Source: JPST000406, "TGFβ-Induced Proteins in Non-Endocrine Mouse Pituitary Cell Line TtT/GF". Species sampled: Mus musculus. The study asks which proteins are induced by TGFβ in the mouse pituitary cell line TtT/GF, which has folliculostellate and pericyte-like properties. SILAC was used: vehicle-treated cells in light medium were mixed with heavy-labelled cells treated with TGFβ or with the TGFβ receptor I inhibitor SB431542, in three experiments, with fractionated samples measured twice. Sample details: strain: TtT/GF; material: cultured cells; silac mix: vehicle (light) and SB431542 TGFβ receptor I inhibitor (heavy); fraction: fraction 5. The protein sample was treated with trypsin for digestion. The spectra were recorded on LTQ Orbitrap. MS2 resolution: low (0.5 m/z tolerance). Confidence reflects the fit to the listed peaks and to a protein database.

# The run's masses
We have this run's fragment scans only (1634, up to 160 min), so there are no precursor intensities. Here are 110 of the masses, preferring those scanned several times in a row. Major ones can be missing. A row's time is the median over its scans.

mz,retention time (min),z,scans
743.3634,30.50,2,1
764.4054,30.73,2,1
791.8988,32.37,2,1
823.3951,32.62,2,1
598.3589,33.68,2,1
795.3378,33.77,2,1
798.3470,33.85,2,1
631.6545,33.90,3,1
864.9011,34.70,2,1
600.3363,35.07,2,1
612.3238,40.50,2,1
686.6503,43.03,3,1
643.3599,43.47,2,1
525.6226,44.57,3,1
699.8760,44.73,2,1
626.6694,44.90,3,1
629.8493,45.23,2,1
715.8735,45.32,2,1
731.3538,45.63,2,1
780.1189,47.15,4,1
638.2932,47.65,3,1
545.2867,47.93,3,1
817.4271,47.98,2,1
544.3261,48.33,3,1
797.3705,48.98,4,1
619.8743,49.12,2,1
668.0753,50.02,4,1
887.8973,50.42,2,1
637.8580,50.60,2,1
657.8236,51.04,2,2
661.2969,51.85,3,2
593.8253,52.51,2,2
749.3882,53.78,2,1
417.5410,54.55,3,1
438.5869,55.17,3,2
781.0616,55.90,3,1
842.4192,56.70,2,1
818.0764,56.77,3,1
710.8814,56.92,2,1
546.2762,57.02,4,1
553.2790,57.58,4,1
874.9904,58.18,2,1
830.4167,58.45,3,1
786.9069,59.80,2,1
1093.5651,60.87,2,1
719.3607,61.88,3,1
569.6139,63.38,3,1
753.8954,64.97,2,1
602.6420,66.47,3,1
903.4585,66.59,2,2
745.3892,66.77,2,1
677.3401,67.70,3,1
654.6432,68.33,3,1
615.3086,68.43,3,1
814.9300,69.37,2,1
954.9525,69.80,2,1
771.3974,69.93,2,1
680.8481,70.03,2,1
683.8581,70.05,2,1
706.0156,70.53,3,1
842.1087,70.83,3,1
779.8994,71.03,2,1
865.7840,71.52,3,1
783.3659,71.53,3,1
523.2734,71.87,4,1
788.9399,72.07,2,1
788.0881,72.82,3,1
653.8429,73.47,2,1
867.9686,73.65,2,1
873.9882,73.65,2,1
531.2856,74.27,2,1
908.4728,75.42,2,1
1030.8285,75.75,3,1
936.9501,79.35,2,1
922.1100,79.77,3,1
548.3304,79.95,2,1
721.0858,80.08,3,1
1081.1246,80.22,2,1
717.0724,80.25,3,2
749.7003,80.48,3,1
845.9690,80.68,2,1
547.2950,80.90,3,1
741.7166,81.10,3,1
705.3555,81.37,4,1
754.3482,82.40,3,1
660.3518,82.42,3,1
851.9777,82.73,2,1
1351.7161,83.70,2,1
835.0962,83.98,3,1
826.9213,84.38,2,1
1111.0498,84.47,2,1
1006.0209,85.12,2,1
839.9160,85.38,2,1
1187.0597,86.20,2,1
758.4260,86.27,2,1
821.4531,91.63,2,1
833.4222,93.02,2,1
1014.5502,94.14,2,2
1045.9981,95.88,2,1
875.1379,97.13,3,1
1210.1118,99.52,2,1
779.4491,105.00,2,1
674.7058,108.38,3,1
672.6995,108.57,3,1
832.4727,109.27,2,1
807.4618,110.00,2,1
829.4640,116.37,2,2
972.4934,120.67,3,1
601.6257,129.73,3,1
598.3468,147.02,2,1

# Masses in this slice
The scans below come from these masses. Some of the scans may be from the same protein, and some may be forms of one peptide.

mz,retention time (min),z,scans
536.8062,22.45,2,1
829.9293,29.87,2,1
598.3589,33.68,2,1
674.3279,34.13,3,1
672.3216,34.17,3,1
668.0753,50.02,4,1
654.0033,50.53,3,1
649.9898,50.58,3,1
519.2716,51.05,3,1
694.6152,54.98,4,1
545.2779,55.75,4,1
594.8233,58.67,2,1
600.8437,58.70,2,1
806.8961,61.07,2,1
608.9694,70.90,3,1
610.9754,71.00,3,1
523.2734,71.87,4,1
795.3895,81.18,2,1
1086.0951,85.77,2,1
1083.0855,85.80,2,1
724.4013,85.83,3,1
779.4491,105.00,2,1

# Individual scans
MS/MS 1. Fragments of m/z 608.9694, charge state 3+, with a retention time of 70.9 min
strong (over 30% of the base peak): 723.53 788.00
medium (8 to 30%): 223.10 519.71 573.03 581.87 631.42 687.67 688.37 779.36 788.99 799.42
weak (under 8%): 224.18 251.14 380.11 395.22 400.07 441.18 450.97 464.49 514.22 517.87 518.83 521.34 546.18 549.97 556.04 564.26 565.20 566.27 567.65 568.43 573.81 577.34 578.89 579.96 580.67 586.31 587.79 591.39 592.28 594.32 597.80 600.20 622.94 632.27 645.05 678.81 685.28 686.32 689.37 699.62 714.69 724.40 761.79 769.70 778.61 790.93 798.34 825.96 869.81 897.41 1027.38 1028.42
Best match: SYEALVQHVIEDHER
How sure: 99%
Ions assigned:
441.18,y3
685.28,y5
798.34,y6
897.41,y7
517.87,y8^2+
581.87,y9^2+
631.42,y10^2+
687.67,y11^2+
723.53,y12^2+
788.00,y13^2+
251.14,b2
564.26,b5
825.96,b14^2+
573.03,y9-H2O^2+
519.71,y13-H2O^3+
546.18,b5-H2O
223.10,a2
779.36,y13-NH3^2+ or y13-H2O^2+
565.20,b5 M+1

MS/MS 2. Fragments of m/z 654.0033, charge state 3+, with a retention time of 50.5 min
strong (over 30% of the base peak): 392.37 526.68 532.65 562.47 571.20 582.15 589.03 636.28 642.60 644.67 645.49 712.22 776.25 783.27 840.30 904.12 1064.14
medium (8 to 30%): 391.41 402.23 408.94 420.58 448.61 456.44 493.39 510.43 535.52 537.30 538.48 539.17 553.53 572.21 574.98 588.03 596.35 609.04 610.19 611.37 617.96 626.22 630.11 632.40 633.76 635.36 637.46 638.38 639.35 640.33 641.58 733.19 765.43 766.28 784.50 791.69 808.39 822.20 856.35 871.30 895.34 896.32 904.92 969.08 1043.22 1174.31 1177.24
Best match: SMIK[Label:13C(6)]PAVSDEIMDQQQK[Label:13C(6)]
How sure: 99%
Ions assigned:
537.30,y4
783.27,y6
392.37,y6^2+
571.20,y9^2+
871.30,y15^2+
733.19,b7
532.65,b10^2+
589.03,b11^2+
712.22,b13^2+
776.25,b14^2+
840.30,b15^2+
904.12,b16^2+
766.28,y6-NH3
538.48,y4 M+1

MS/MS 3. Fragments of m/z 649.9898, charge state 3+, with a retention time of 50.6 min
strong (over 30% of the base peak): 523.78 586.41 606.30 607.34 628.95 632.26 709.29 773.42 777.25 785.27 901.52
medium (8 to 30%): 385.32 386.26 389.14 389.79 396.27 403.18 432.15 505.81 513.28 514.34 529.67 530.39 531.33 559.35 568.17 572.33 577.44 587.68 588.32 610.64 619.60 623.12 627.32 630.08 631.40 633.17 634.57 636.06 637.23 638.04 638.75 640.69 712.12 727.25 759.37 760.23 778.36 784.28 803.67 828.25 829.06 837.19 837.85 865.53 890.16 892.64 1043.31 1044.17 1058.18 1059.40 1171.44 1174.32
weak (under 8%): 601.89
Best match: SMIKPAVSDEIMDQQQK
How sure: 99%
Ions assigned:
403.18,y3
531.33,y4
777.25,y6
890.16,y7
865.53,y15^2+
727.25,b7
529.67,b10^2+
1171.44,b11
586.41,b11^2+
709.29,b13^2+
773.42,b14^2+
901.52,b16^2+
760.23,y6-NH3
601.89,y10-H2O^2+
577.44,b11-H2O^2+ or y15^3+
778.36,y6 M+1

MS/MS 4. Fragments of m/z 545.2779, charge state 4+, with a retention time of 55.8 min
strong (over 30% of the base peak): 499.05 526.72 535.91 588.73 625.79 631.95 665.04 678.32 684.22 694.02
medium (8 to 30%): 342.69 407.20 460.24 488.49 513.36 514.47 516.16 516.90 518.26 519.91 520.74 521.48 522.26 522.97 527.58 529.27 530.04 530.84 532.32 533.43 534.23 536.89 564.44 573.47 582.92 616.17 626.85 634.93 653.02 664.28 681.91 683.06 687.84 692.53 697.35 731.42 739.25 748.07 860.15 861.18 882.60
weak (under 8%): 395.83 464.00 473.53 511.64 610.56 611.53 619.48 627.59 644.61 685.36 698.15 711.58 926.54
Best match: VSVEWDKDHGVLESHLAEK
How sure: 99%
Ions assigned:
460.24,y4
684.22,y6
926.54,y8
464.00,y8^2+
513.36,y9^2+
610.56,y11^2+
526.72,y14^3+
882.60,y15^2+
588.73,y15^3+
631.95,y16^3+
665.04,y17^3+
694.02,y18^3+
748.07,b13^2+
499.05,b13^3+
860.15,b15^2+
678.32,b18^3+
342.69,y9^3+ or y6^2+
685.36,y6 M+1

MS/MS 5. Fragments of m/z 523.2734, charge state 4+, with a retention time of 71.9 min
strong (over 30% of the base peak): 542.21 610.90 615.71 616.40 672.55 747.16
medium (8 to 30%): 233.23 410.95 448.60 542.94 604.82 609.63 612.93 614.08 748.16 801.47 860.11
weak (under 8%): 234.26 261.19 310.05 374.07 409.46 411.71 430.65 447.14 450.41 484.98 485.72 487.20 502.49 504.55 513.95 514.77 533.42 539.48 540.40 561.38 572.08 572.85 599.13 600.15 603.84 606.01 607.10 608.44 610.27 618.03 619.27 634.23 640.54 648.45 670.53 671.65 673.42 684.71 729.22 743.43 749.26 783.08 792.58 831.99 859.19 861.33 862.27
Best match: FIIDEELFGQTHQHELK[Label:13C(6)]
How sure: 99%
Ions assigned:
542.21,y9^2+
615.71,y10^2+
410.95,y10^3+
672.55,y11^2+
448.60,y11^3+
801.47,y13^2+
610.90,y15^3+
374.07,b3
618.03,b5
747.16,b6
860.11,b7
729.22,b6-H2O
748.16,b6 M+1

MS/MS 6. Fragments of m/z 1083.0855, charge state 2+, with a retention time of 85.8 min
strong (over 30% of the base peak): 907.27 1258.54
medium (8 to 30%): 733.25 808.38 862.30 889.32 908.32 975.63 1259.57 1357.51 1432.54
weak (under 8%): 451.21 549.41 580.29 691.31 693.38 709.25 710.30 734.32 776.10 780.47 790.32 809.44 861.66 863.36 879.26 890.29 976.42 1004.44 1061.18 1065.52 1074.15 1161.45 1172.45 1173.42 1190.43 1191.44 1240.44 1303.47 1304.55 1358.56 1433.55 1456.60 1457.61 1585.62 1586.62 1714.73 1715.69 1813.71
Best match: TLHVEEVVPSVIEPSFGLGR
How sure: 99%
Ions assigned:
733.25,y7
862.30,y8
1161.45,y11
1258.54,y12
1357.51,y13
1456.60,y14
1585.62,y15
1714.73,y16
580.29,b5
709.25,b6
808.38,b7
907.27,b8
1190.43,b11
1303.47,b12
1432.54,b13
790.32,b7-H2O
889.32,b8-H2O
1172.45,b11-H2O
780.47,a7
879.26,a8
975.63,y9 or y18^2+
710.30,b6 M+1
734.32,y7 M+1
809.44,b7 M+1
863.36,y8 M+1
890.29,b8-H2O M+1
908.32,b8 M+1
1173.42,b11-H2O M+1
1191.44,b11 M+1
1259.57,y12 M+1
1304.55,b12 M+1
1358.56,y13 M+1
1433.55,b13 M+1
1457.61,y14 M+1
1586.62,y15 M+1
1715.69,y16 M+1

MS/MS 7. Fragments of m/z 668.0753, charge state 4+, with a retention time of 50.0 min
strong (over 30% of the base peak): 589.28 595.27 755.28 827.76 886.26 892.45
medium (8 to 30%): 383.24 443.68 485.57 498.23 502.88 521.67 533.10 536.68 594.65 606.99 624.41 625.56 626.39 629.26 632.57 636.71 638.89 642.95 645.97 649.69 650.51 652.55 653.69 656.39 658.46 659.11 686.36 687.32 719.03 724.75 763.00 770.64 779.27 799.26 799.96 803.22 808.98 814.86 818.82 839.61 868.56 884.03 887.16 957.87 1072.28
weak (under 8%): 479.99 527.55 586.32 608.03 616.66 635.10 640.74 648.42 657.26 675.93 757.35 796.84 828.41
Best match: LLPHK[Label:13C(6)]PQLFQDNC[Carbamidomethyl]GEMEQDTEK[Label:13C(6)]
How sure: 99%
Ions assigned:
383.24,y3
498.23,y4
626.39,y5
755.28,y6
886.26,y7
1072.28,y9
616.66,y10^2+
595.27,b5
799.26,b13^2+
827.76,b14^2+
892.45,b15^2+
957.87,b16^2+
796.84,b20^3+
887.16,y7 M+1

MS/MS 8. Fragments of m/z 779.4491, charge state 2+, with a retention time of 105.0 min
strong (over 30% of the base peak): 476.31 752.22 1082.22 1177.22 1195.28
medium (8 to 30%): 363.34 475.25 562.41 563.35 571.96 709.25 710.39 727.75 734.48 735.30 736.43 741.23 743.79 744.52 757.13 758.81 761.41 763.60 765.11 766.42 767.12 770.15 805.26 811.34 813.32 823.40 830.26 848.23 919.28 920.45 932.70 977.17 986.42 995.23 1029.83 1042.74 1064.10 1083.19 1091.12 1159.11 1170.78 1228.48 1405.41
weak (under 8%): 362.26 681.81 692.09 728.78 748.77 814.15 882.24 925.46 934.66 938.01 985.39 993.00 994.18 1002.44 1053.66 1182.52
Best match: SLEEIYLFSLPIK[Label:13C(6)]
How sure: 99%
Ions assigned:
363.34,y3
476.31,y4
563.35,y5
710.39,y6
823.40,y7
986.42,y8
1228.48,y10
571.96,b5
735.30,b6
848.23,b7
995.23,b8
1082.22,b9
1195.28,b10
1405.41,b12
692.09,y6-H2O
830.26,b7-H2O
770.15,precursor-H2O^2+
1083.19,b9 M+1

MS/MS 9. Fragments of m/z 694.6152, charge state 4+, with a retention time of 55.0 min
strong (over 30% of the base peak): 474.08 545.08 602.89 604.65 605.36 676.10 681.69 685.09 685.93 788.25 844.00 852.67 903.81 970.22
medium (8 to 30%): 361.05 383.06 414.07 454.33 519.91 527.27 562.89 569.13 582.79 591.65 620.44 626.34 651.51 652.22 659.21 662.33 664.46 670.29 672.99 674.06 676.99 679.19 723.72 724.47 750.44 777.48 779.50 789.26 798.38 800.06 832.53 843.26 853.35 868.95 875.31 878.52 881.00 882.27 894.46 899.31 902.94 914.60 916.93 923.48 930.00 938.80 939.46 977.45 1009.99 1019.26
Best match: VYR[Label:13C(6)]EDETATEETHPVSWK[Label:13C(6)]PEIIK[Label:13C(6)]
How sure: 99%
Ions assigned:
605.36,y5
788.25,y13^2+
852.67,y14^2+
903.81,y15^2+
602.89,y15^3+
798.38,b6
899.31,b7
970.22,b8
1019.26,b17^2+
652.22,b5-NH3
882.27,b15^2+ or b7-NH3

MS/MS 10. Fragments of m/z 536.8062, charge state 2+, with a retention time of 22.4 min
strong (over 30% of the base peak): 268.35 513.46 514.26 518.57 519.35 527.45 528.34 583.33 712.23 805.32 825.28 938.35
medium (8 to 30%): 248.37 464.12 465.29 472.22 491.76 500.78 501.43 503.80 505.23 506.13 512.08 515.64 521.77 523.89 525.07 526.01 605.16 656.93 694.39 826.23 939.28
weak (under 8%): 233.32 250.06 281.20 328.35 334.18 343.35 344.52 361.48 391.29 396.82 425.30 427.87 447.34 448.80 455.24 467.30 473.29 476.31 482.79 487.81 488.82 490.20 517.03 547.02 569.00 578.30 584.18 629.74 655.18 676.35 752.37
Best match: K[Label:13C(6)]LLEGEESR[Label:13C(6)]
How sure: 99%
Ions assigned:
583.33,y5
712.23,y6
825.28,y7
938.35,y8
490.20,b4
676.35,b6
805.32,b7
250.06,y2-H2O
472.22,b4-H2O
527.45,precursor-H2O^2+
584.18,y5 M+1
826.23,y7 M+1
939.28,y8 M+1

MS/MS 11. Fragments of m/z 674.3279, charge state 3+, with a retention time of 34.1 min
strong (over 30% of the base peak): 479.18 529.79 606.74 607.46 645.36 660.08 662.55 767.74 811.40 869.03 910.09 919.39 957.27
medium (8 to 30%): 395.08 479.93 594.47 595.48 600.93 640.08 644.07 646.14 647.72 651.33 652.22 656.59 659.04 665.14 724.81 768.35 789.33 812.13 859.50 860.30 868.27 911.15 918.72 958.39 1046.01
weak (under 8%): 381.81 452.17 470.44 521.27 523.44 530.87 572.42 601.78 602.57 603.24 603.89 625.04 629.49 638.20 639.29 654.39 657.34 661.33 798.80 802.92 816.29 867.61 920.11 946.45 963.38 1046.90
Best match: SPTNSSEIFTPAHEENVR[Label:13C(6)]
How sure: 99%
Ions assigned:
652.22,y5
789.33,y6
395.08,y6^2+
860.30,y7
957.27,y8
479.18,y8^2+
529.79,y9^2+
603.24,y10^2+
660.08,y11^2+
724.81,y12^2+
767.74,y13^2+
811.40,y14^2+
868.27,y15^2+
919.39,y16^2+
645.36,y17^3+
816.29,b8
963.38,b9
859.50,y15-H2O^2+
958.39,y8 M+1

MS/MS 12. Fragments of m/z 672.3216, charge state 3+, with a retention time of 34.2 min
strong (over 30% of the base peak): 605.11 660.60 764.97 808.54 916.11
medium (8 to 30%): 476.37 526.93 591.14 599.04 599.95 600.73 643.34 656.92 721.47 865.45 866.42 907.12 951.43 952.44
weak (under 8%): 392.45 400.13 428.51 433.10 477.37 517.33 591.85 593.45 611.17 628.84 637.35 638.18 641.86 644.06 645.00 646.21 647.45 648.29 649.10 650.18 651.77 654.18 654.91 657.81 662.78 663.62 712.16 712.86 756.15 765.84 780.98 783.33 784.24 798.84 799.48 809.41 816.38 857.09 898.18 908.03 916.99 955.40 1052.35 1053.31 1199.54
Relative to scan 11, the neutral mass is about 6.02 Da lighter. The peaks in common include scan 11's b8. Shifted by that mass, divided by the ion's charge: that scan's y5 to 646.21, y6 to 783.33, y8 to 951.43, y8^2+ to 476.37, y9^2+ to 526.93.
Best match: SPTNSSEIFTPAHEENVR
How sure: 99%
Ions assigned:
517.33,y4
646.21,y5
783.33,y6
951.43,y8
476.37,y8^2+
526.93,y9^2+
1199.54,y10
600.73,y10^2+
656.92,y11^2+
721.47,y12^2+
764.97,y13^2+
808.54,y14^2+
865.45,y15^2+
916.11,y16^2+
643.34,y17^3+
400.13,b4
816.38,b8
907.12,y16-H2O^2+
605.11,y16-H2O^3+
784.24,y6 M+1
952.44,y8 M+1

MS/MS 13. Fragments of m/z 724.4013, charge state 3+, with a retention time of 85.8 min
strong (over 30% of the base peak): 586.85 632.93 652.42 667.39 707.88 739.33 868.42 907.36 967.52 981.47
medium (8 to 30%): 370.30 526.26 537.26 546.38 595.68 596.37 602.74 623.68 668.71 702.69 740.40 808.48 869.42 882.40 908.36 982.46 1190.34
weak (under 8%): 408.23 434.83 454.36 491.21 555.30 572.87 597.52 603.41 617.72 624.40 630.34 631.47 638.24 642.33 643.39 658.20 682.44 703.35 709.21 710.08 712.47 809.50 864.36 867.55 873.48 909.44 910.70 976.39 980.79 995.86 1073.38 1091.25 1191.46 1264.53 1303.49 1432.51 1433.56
Against scan 6, this peptide measures about 6.03 Da heavier. Shared peaks include scan 6's b6, b7 and b8. Moved by the same mass: that scan's y7 to 739.33, y8 to 868.42, y12 to 1264.53.
Best match: TLHVEEVVPSVIEPSFGLGR[Label:13C(6)]
How sure: 99%
Ions assigned:
408.23,y4
555.30,y5
642.33,y6
739.33,y7
370.30,y7^2+
868.42,y8
434.83,y8^2+
981.47,y9
491.21,y9^2+
1264.53,y12
632.93,y12^2+
682.44,y13^2+
709.21,b6
808.48,b7
907.36,b8
454.36,b8^2+
546.38,b10^2+
595.68,b11^2+
652.42,b12^2+
882.40,b16^2+
967.52,b18^2+
995.86,b19^2+
623.68,y12-H2O^2+
586.85,b11-H2O^2+
643.39,b12-H2O^2+
707.88,b13-H2O^2+
873.48,b16-H2O^2+
537.26,y5-H2O or b10-H2O^2+
710.08,b6 M+1
740.40,y7 M+1
809.50,b7 M+1
869.42,y8 M+1
908.36,b8 M+1
982.46,y9 M+1

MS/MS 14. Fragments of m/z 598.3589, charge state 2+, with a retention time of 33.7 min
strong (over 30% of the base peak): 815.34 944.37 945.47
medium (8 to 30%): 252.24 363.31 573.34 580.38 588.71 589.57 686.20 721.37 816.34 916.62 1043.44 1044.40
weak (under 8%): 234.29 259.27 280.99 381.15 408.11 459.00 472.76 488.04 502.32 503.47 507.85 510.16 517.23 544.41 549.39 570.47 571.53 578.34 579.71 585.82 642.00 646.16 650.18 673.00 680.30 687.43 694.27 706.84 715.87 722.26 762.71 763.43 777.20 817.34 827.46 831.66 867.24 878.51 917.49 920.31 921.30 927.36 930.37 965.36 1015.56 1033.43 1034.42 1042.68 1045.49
Best match: R[Label:13C(6)]LPEAIEEVK[Label:13C(6)]
How sure: 99%
Ions assigned:
252.24,y2
381.15,y3
510.16,y4
694.27,y6
920.31,y8
1033.43,y9
502.32,b4
573.34,b5
686.20,b6
815.34,b7
944.37,b8
1043.44,b9
927.36,b8-NH3
589.57,precursor-H2O^2+
503.47,b4 M+1
816.34,b7 M+1
921.30,y8 M+1
945.47,b8 M+1
1044.40,b9 M+1

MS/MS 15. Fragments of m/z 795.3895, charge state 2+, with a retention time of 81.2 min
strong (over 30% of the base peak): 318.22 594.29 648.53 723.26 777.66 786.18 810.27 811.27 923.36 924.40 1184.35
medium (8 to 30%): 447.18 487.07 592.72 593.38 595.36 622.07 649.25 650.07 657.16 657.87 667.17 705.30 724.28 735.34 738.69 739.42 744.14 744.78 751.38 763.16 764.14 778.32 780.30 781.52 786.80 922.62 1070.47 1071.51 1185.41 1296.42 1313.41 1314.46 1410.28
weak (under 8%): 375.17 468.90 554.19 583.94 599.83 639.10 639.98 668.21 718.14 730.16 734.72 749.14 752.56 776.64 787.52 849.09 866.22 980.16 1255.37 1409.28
Best match: LYENFISEFEHR[Label:13C(6)]
How sure: 99%
Ions assigned:
318.22,y2
447.18,y3
594.29,y4
723.26,y5
810.27,y6
923.36,y7
1070.47,y8
1184.35,y9
592.72,y9^2+
1313.41,y10
657.16,y10^2+
738.69,y11^2+
667.17,b5
780.30,b6
1296.42,y10-NH3
649.25,b5-H2O
650.07,b5-NH3
1255.37,b10-NH3
639.10,a5
705.30,y5-H2O or b11^2+
786.18,precursor-H2O^2+
595.36,y4 M+1
668.21,b5 M+1
724.28,y5 M+1
811.27,y6 M+1
924.40,y7 M+1
1071.51,y8 M+1
1185.41,y9 M+1

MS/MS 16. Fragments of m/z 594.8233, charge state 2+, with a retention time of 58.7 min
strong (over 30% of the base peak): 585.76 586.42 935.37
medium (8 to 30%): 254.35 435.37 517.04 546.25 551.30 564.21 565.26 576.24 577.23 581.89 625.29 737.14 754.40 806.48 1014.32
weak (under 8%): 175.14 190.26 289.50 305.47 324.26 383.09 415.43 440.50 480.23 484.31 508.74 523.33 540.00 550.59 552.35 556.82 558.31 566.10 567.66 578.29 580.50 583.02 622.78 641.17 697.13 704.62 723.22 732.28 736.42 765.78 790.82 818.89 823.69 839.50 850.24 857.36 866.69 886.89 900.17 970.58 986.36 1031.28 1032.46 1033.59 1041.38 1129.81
Best match: RPELEEIFR
How sure: 98%
Ions assigned:
175.14,y1
435.37,y3
564.21,y4
806.48,y6
935.37,y7
1032.46,y8
517.04,y8^2+
254.35,b2
383.09,b3
625.29,b5
754.40,b6
1014.32,b8
546.25,y4-H2O
736.42,b6-H2O
737.14,b6-NH3
585.76,precursor-H2O^2+
1033.59,y8 M+1

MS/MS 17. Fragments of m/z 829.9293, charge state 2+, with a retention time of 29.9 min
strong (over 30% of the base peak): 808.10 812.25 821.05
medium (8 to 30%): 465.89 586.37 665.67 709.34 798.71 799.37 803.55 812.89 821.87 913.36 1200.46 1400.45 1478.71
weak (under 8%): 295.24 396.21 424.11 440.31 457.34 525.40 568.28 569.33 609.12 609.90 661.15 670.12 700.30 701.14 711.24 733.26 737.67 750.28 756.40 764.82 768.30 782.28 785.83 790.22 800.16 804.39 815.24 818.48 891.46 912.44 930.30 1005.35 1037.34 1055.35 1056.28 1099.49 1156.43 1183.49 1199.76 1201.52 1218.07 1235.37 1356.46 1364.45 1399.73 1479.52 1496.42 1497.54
Best match: R[Label:13C(6)]LQSIGTENTEENR[Label:13C(6)]
How sure: 99%
Ions assigned:
295.24,y2
424.11,y3
768.30,y6
1055.35,y9
661.15,b6
891.46,b8
1005.35,b9
1235.37,b11
1364.45,b12
1478.71,b13
750.28,y6-H2O
1037.34,y9-H2O
586.37,b5-H2O
821.05,precursor-H2O^2+
1056.28,y9 M+1

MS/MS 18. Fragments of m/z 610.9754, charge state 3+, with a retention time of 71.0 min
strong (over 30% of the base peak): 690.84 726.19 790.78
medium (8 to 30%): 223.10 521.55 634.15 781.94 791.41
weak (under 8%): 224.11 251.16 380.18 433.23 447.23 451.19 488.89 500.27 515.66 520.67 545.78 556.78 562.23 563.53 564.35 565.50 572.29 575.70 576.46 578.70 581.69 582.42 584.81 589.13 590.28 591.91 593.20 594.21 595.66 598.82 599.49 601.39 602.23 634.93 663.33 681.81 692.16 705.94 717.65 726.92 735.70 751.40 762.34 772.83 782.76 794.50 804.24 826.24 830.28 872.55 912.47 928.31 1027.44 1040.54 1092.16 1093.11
Compared with scan 1, the neutral mass is about 6.02 Da heavier. Shared peaks include that scan's b2. Shifted by that mass, divided by the ion's charge: that scan's y3 to 447.23, y6 to 804.24, y8^2+ to 520.67, y9^2+ to 584.81, y10^2+ to 634.15.
Best match: SYEALVQHVIEDHER[Label:13C(6)]
How sure: 99%
Ions assigned:
447.23,y3
562.23,y4
804.24,y6
520.67,y8^2+
584.81,y9^2+
634.15,y10^2+
690.84,y11^2+
726.19,y12^2+
790.78,y13^2+
251.16,b2
380.18,b3
791.41,b7
1027.44,b9
781.94,y13-H2O^2+
521.55,y13-H2O^3+
433.23,b4-H2O
223.10,a2

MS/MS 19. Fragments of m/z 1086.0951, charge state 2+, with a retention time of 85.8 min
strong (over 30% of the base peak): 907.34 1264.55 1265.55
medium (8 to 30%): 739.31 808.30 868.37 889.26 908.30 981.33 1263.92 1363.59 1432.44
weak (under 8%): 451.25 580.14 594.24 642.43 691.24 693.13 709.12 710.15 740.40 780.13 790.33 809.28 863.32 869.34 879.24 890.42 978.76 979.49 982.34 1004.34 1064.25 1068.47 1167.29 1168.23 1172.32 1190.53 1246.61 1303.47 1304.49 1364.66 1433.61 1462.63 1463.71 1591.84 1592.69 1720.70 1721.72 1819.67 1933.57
Same neutral mass as scan 13, in a different charge state and at about the same time. Shared peaks include scan 13's b6, b7, b8, y7, y8, y9 and y12.
Best match: TLHVEEVVPSVIEPSFGLGR[Label:13C(6)]
How sure: 99%
Ions assigned:
739.31,y7
868.37,y8
981.33,y9
1264.55,y12
1363.59,y13
1462.63,y14
1591.84,y15
1720.70,y16
1819.67,y17
978.76,y18^2+
580.14,b5
709.12,b6
808.30,b7
907.34,b8
1004.34,b9
1190.53,b11
1303.47,b12
1432.44,b13
1246.61,y12-H2O
691.24,b6-H2O
790.33,b7-H2O
889.26,b8-H2O
1172.32,b11-H2O
879.24,a8
710.15,b6 M+1
740.40,y7 M+1
809.28,b7 M+1
869.34,y8 M+1
890.42,b8-H2O M+1
908.30,b8 M+1
982.34,y9 M+1
1265.55,y12 M+1
1304.49,b12 M+1
1364.66,y13 M+1
1433.61,b13 M+1
1463.71,y14 M+1
1592.69,y15 M+1
1721.72,y16 M+1

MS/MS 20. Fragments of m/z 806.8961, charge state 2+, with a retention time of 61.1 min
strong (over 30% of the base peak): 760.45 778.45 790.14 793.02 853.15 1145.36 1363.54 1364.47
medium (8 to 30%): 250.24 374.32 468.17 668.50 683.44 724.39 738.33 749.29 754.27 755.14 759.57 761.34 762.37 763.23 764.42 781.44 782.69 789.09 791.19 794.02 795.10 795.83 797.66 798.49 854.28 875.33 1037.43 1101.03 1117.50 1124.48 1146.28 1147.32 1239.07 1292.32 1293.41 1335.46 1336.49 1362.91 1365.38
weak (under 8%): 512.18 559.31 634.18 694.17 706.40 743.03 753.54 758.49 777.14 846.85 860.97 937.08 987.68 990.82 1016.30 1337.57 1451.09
Best match: R[Label:13C(6)]WYPEDYEFAPK[Label:13C(6)]
How sure: 99%
Ions assigned:
250.24,y2
468.17,y4
760.45,y6
875.33,y7
512.18,b3
738.33,b5
853.15,b6
1016.30,b7
1145.36,b8
1292.32,b9
1363.54,b10
1335.46,a10
797.66,precursor-H2O^2+
761.34,y6 M+1
854.28,b6 M+1
1146.28,b8 M+1
1364.47,b10 M+1

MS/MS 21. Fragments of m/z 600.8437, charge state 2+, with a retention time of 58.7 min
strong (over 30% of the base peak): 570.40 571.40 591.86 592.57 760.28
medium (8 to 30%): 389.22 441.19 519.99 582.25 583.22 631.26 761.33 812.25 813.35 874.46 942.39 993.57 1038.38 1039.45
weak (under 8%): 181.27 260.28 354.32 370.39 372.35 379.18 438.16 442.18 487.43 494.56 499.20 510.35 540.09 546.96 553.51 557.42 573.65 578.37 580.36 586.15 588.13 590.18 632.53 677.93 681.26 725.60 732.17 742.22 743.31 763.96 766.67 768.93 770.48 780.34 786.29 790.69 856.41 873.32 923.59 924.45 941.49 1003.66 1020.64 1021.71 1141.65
Best match: R[Label:13C(6)]PELEEIFR[Label:13C(6)]
How sure: 99%
Ions assigned:
441.19,y3
570.40,y4
812.25,y6
941.49,y7
1038.38,y8
519.99,y8^2+
260.28,b2
389.22,b3
631.26,b5
760.28,b6
873.32,b7
681.26,y5-H2O
924.45,y7-NH3
742.22,b6-H2O
743.31,b6-NH3
856.41,b7-NH3
591.86,precursor-H2O^2+
592.57,precursor-NH3^2+
442.18,y3 M+1
761.33,b6 M+1

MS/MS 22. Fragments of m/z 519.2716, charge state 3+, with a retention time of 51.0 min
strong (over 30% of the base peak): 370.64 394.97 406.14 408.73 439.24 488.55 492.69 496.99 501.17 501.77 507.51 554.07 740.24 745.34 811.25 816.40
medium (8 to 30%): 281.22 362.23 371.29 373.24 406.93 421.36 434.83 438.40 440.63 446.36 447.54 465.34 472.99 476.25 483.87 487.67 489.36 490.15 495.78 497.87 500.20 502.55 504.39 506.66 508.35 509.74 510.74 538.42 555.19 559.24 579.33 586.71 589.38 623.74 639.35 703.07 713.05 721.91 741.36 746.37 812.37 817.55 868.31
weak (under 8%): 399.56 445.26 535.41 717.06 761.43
Best match: LQHPLGVAWDEER[Label:13C(6)]
How sure: 99%
Ions assigned:
439.24,y3
554.07,y4
740.24,y5
370.64,y5^2+
811.25,y6
406.14,y6^2+
721.91,y12^2+
476.25,b4
745.34,b7
373.24,b7^2+
816.40,b8
408.73,b8^2+
501.77,b9^2+
559.24,b10^2+
623.74,b11^2+
399.56,b8-H2O^2+
589.38,y10^2+ or b5
555.19,y4 M+1
741.36,y5 M+1
746.37,b7 M+1
812.37,y6 M+1
817.55,b8 M+1

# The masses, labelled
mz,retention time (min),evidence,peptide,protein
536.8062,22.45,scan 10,K[Label:13C(6)]LLEGEESR[Label:13C(6)],Vim (or a close relative)
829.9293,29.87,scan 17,R[Label:13C(6)]LQSIGTENTEENR[Label:13C(6)],Aldoa
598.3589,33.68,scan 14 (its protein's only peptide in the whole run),R[Label:13C(6)]LPEAIEEVK[Label:13C(6)],Grhpr (rests on one peptide)
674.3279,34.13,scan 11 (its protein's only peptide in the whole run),SPTNSSEIFTPAHEENVR[Label:13C(6)],Mcrip1 (rests on one peptide)
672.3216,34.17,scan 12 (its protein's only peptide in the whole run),SPTNSSEIFTPAHEENVR,Mcrip1 (rests on one peptide)
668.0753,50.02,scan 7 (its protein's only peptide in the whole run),LLPHK[Label:13C(6)]PQLFQDNC[Carbamidomethyl]GEMEQDTEK[Label:13C(6)],Endod1 (rests on one peptide)
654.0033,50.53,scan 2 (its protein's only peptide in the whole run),SMIK[Label:13C(6)]PAVSDEIMDQQQK[Label:13C(6)],Avil (rests on one peptide)
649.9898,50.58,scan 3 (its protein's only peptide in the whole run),SMIKPAVSDEIMDQQQK,Avil (rests on one peptide)
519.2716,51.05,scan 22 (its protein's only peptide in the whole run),LQHPLGVAWDEER[Label:13C(6)],Nhlrc2 (rests on one peptide)
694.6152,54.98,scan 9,VYR[Label:13C(6)]EDETATEETHPVSWK[Label:13C(6)]PEIIK[Label:13C(6)],Plrg1
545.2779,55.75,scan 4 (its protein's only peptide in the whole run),VSVEWDKDHGVLESHLAEK,Cant1 (rests on one peptide)
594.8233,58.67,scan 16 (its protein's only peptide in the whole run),RPELEEIFR,Plcd3 (rests on one peptide)
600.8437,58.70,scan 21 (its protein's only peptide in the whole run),R[Label:13C(6)]PELEEIFR[Label:13C(6)],Plcd3 (rests on one peptide)
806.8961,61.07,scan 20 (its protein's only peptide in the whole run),R[Label:13C(6)]WYPEDYEFAPK[Label:13C(6)],Rexo2 (rests on one peptide)
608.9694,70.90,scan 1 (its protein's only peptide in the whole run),SYEALVQHVIEDHER,Adnp (rests on one peptide)
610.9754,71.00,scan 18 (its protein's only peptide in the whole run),SYEALVQHVIEDHER[Label:13C(6)],Adnp (rests on one peptide)
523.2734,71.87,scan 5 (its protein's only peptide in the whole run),FIIDEELFGQTHQHELK[Label:13C(6)],Nedd4 (rests on one peptide)
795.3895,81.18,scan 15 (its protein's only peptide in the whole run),LYENFISEFEHR[Label:13C(6)],Psmd13 (rests on one peptide)
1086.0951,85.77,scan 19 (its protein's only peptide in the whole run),TLHVEEVVPSVIEPSFGLGR[Label:13C(6)],Gars1 (rests on one peptide)
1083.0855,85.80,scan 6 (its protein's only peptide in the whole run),TLHVEEVVPSVIEPSFGLGR,Gars1 (rests on one peptide)
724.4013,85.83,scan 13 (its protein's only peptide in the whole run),TLHVEEVVPSVIEPSFGLGR[Label:13C(6)],Gars1 (rests on one peptide)
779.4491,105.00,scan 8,SLEEIYLFSLPIK[Label:13C(6)],Rps2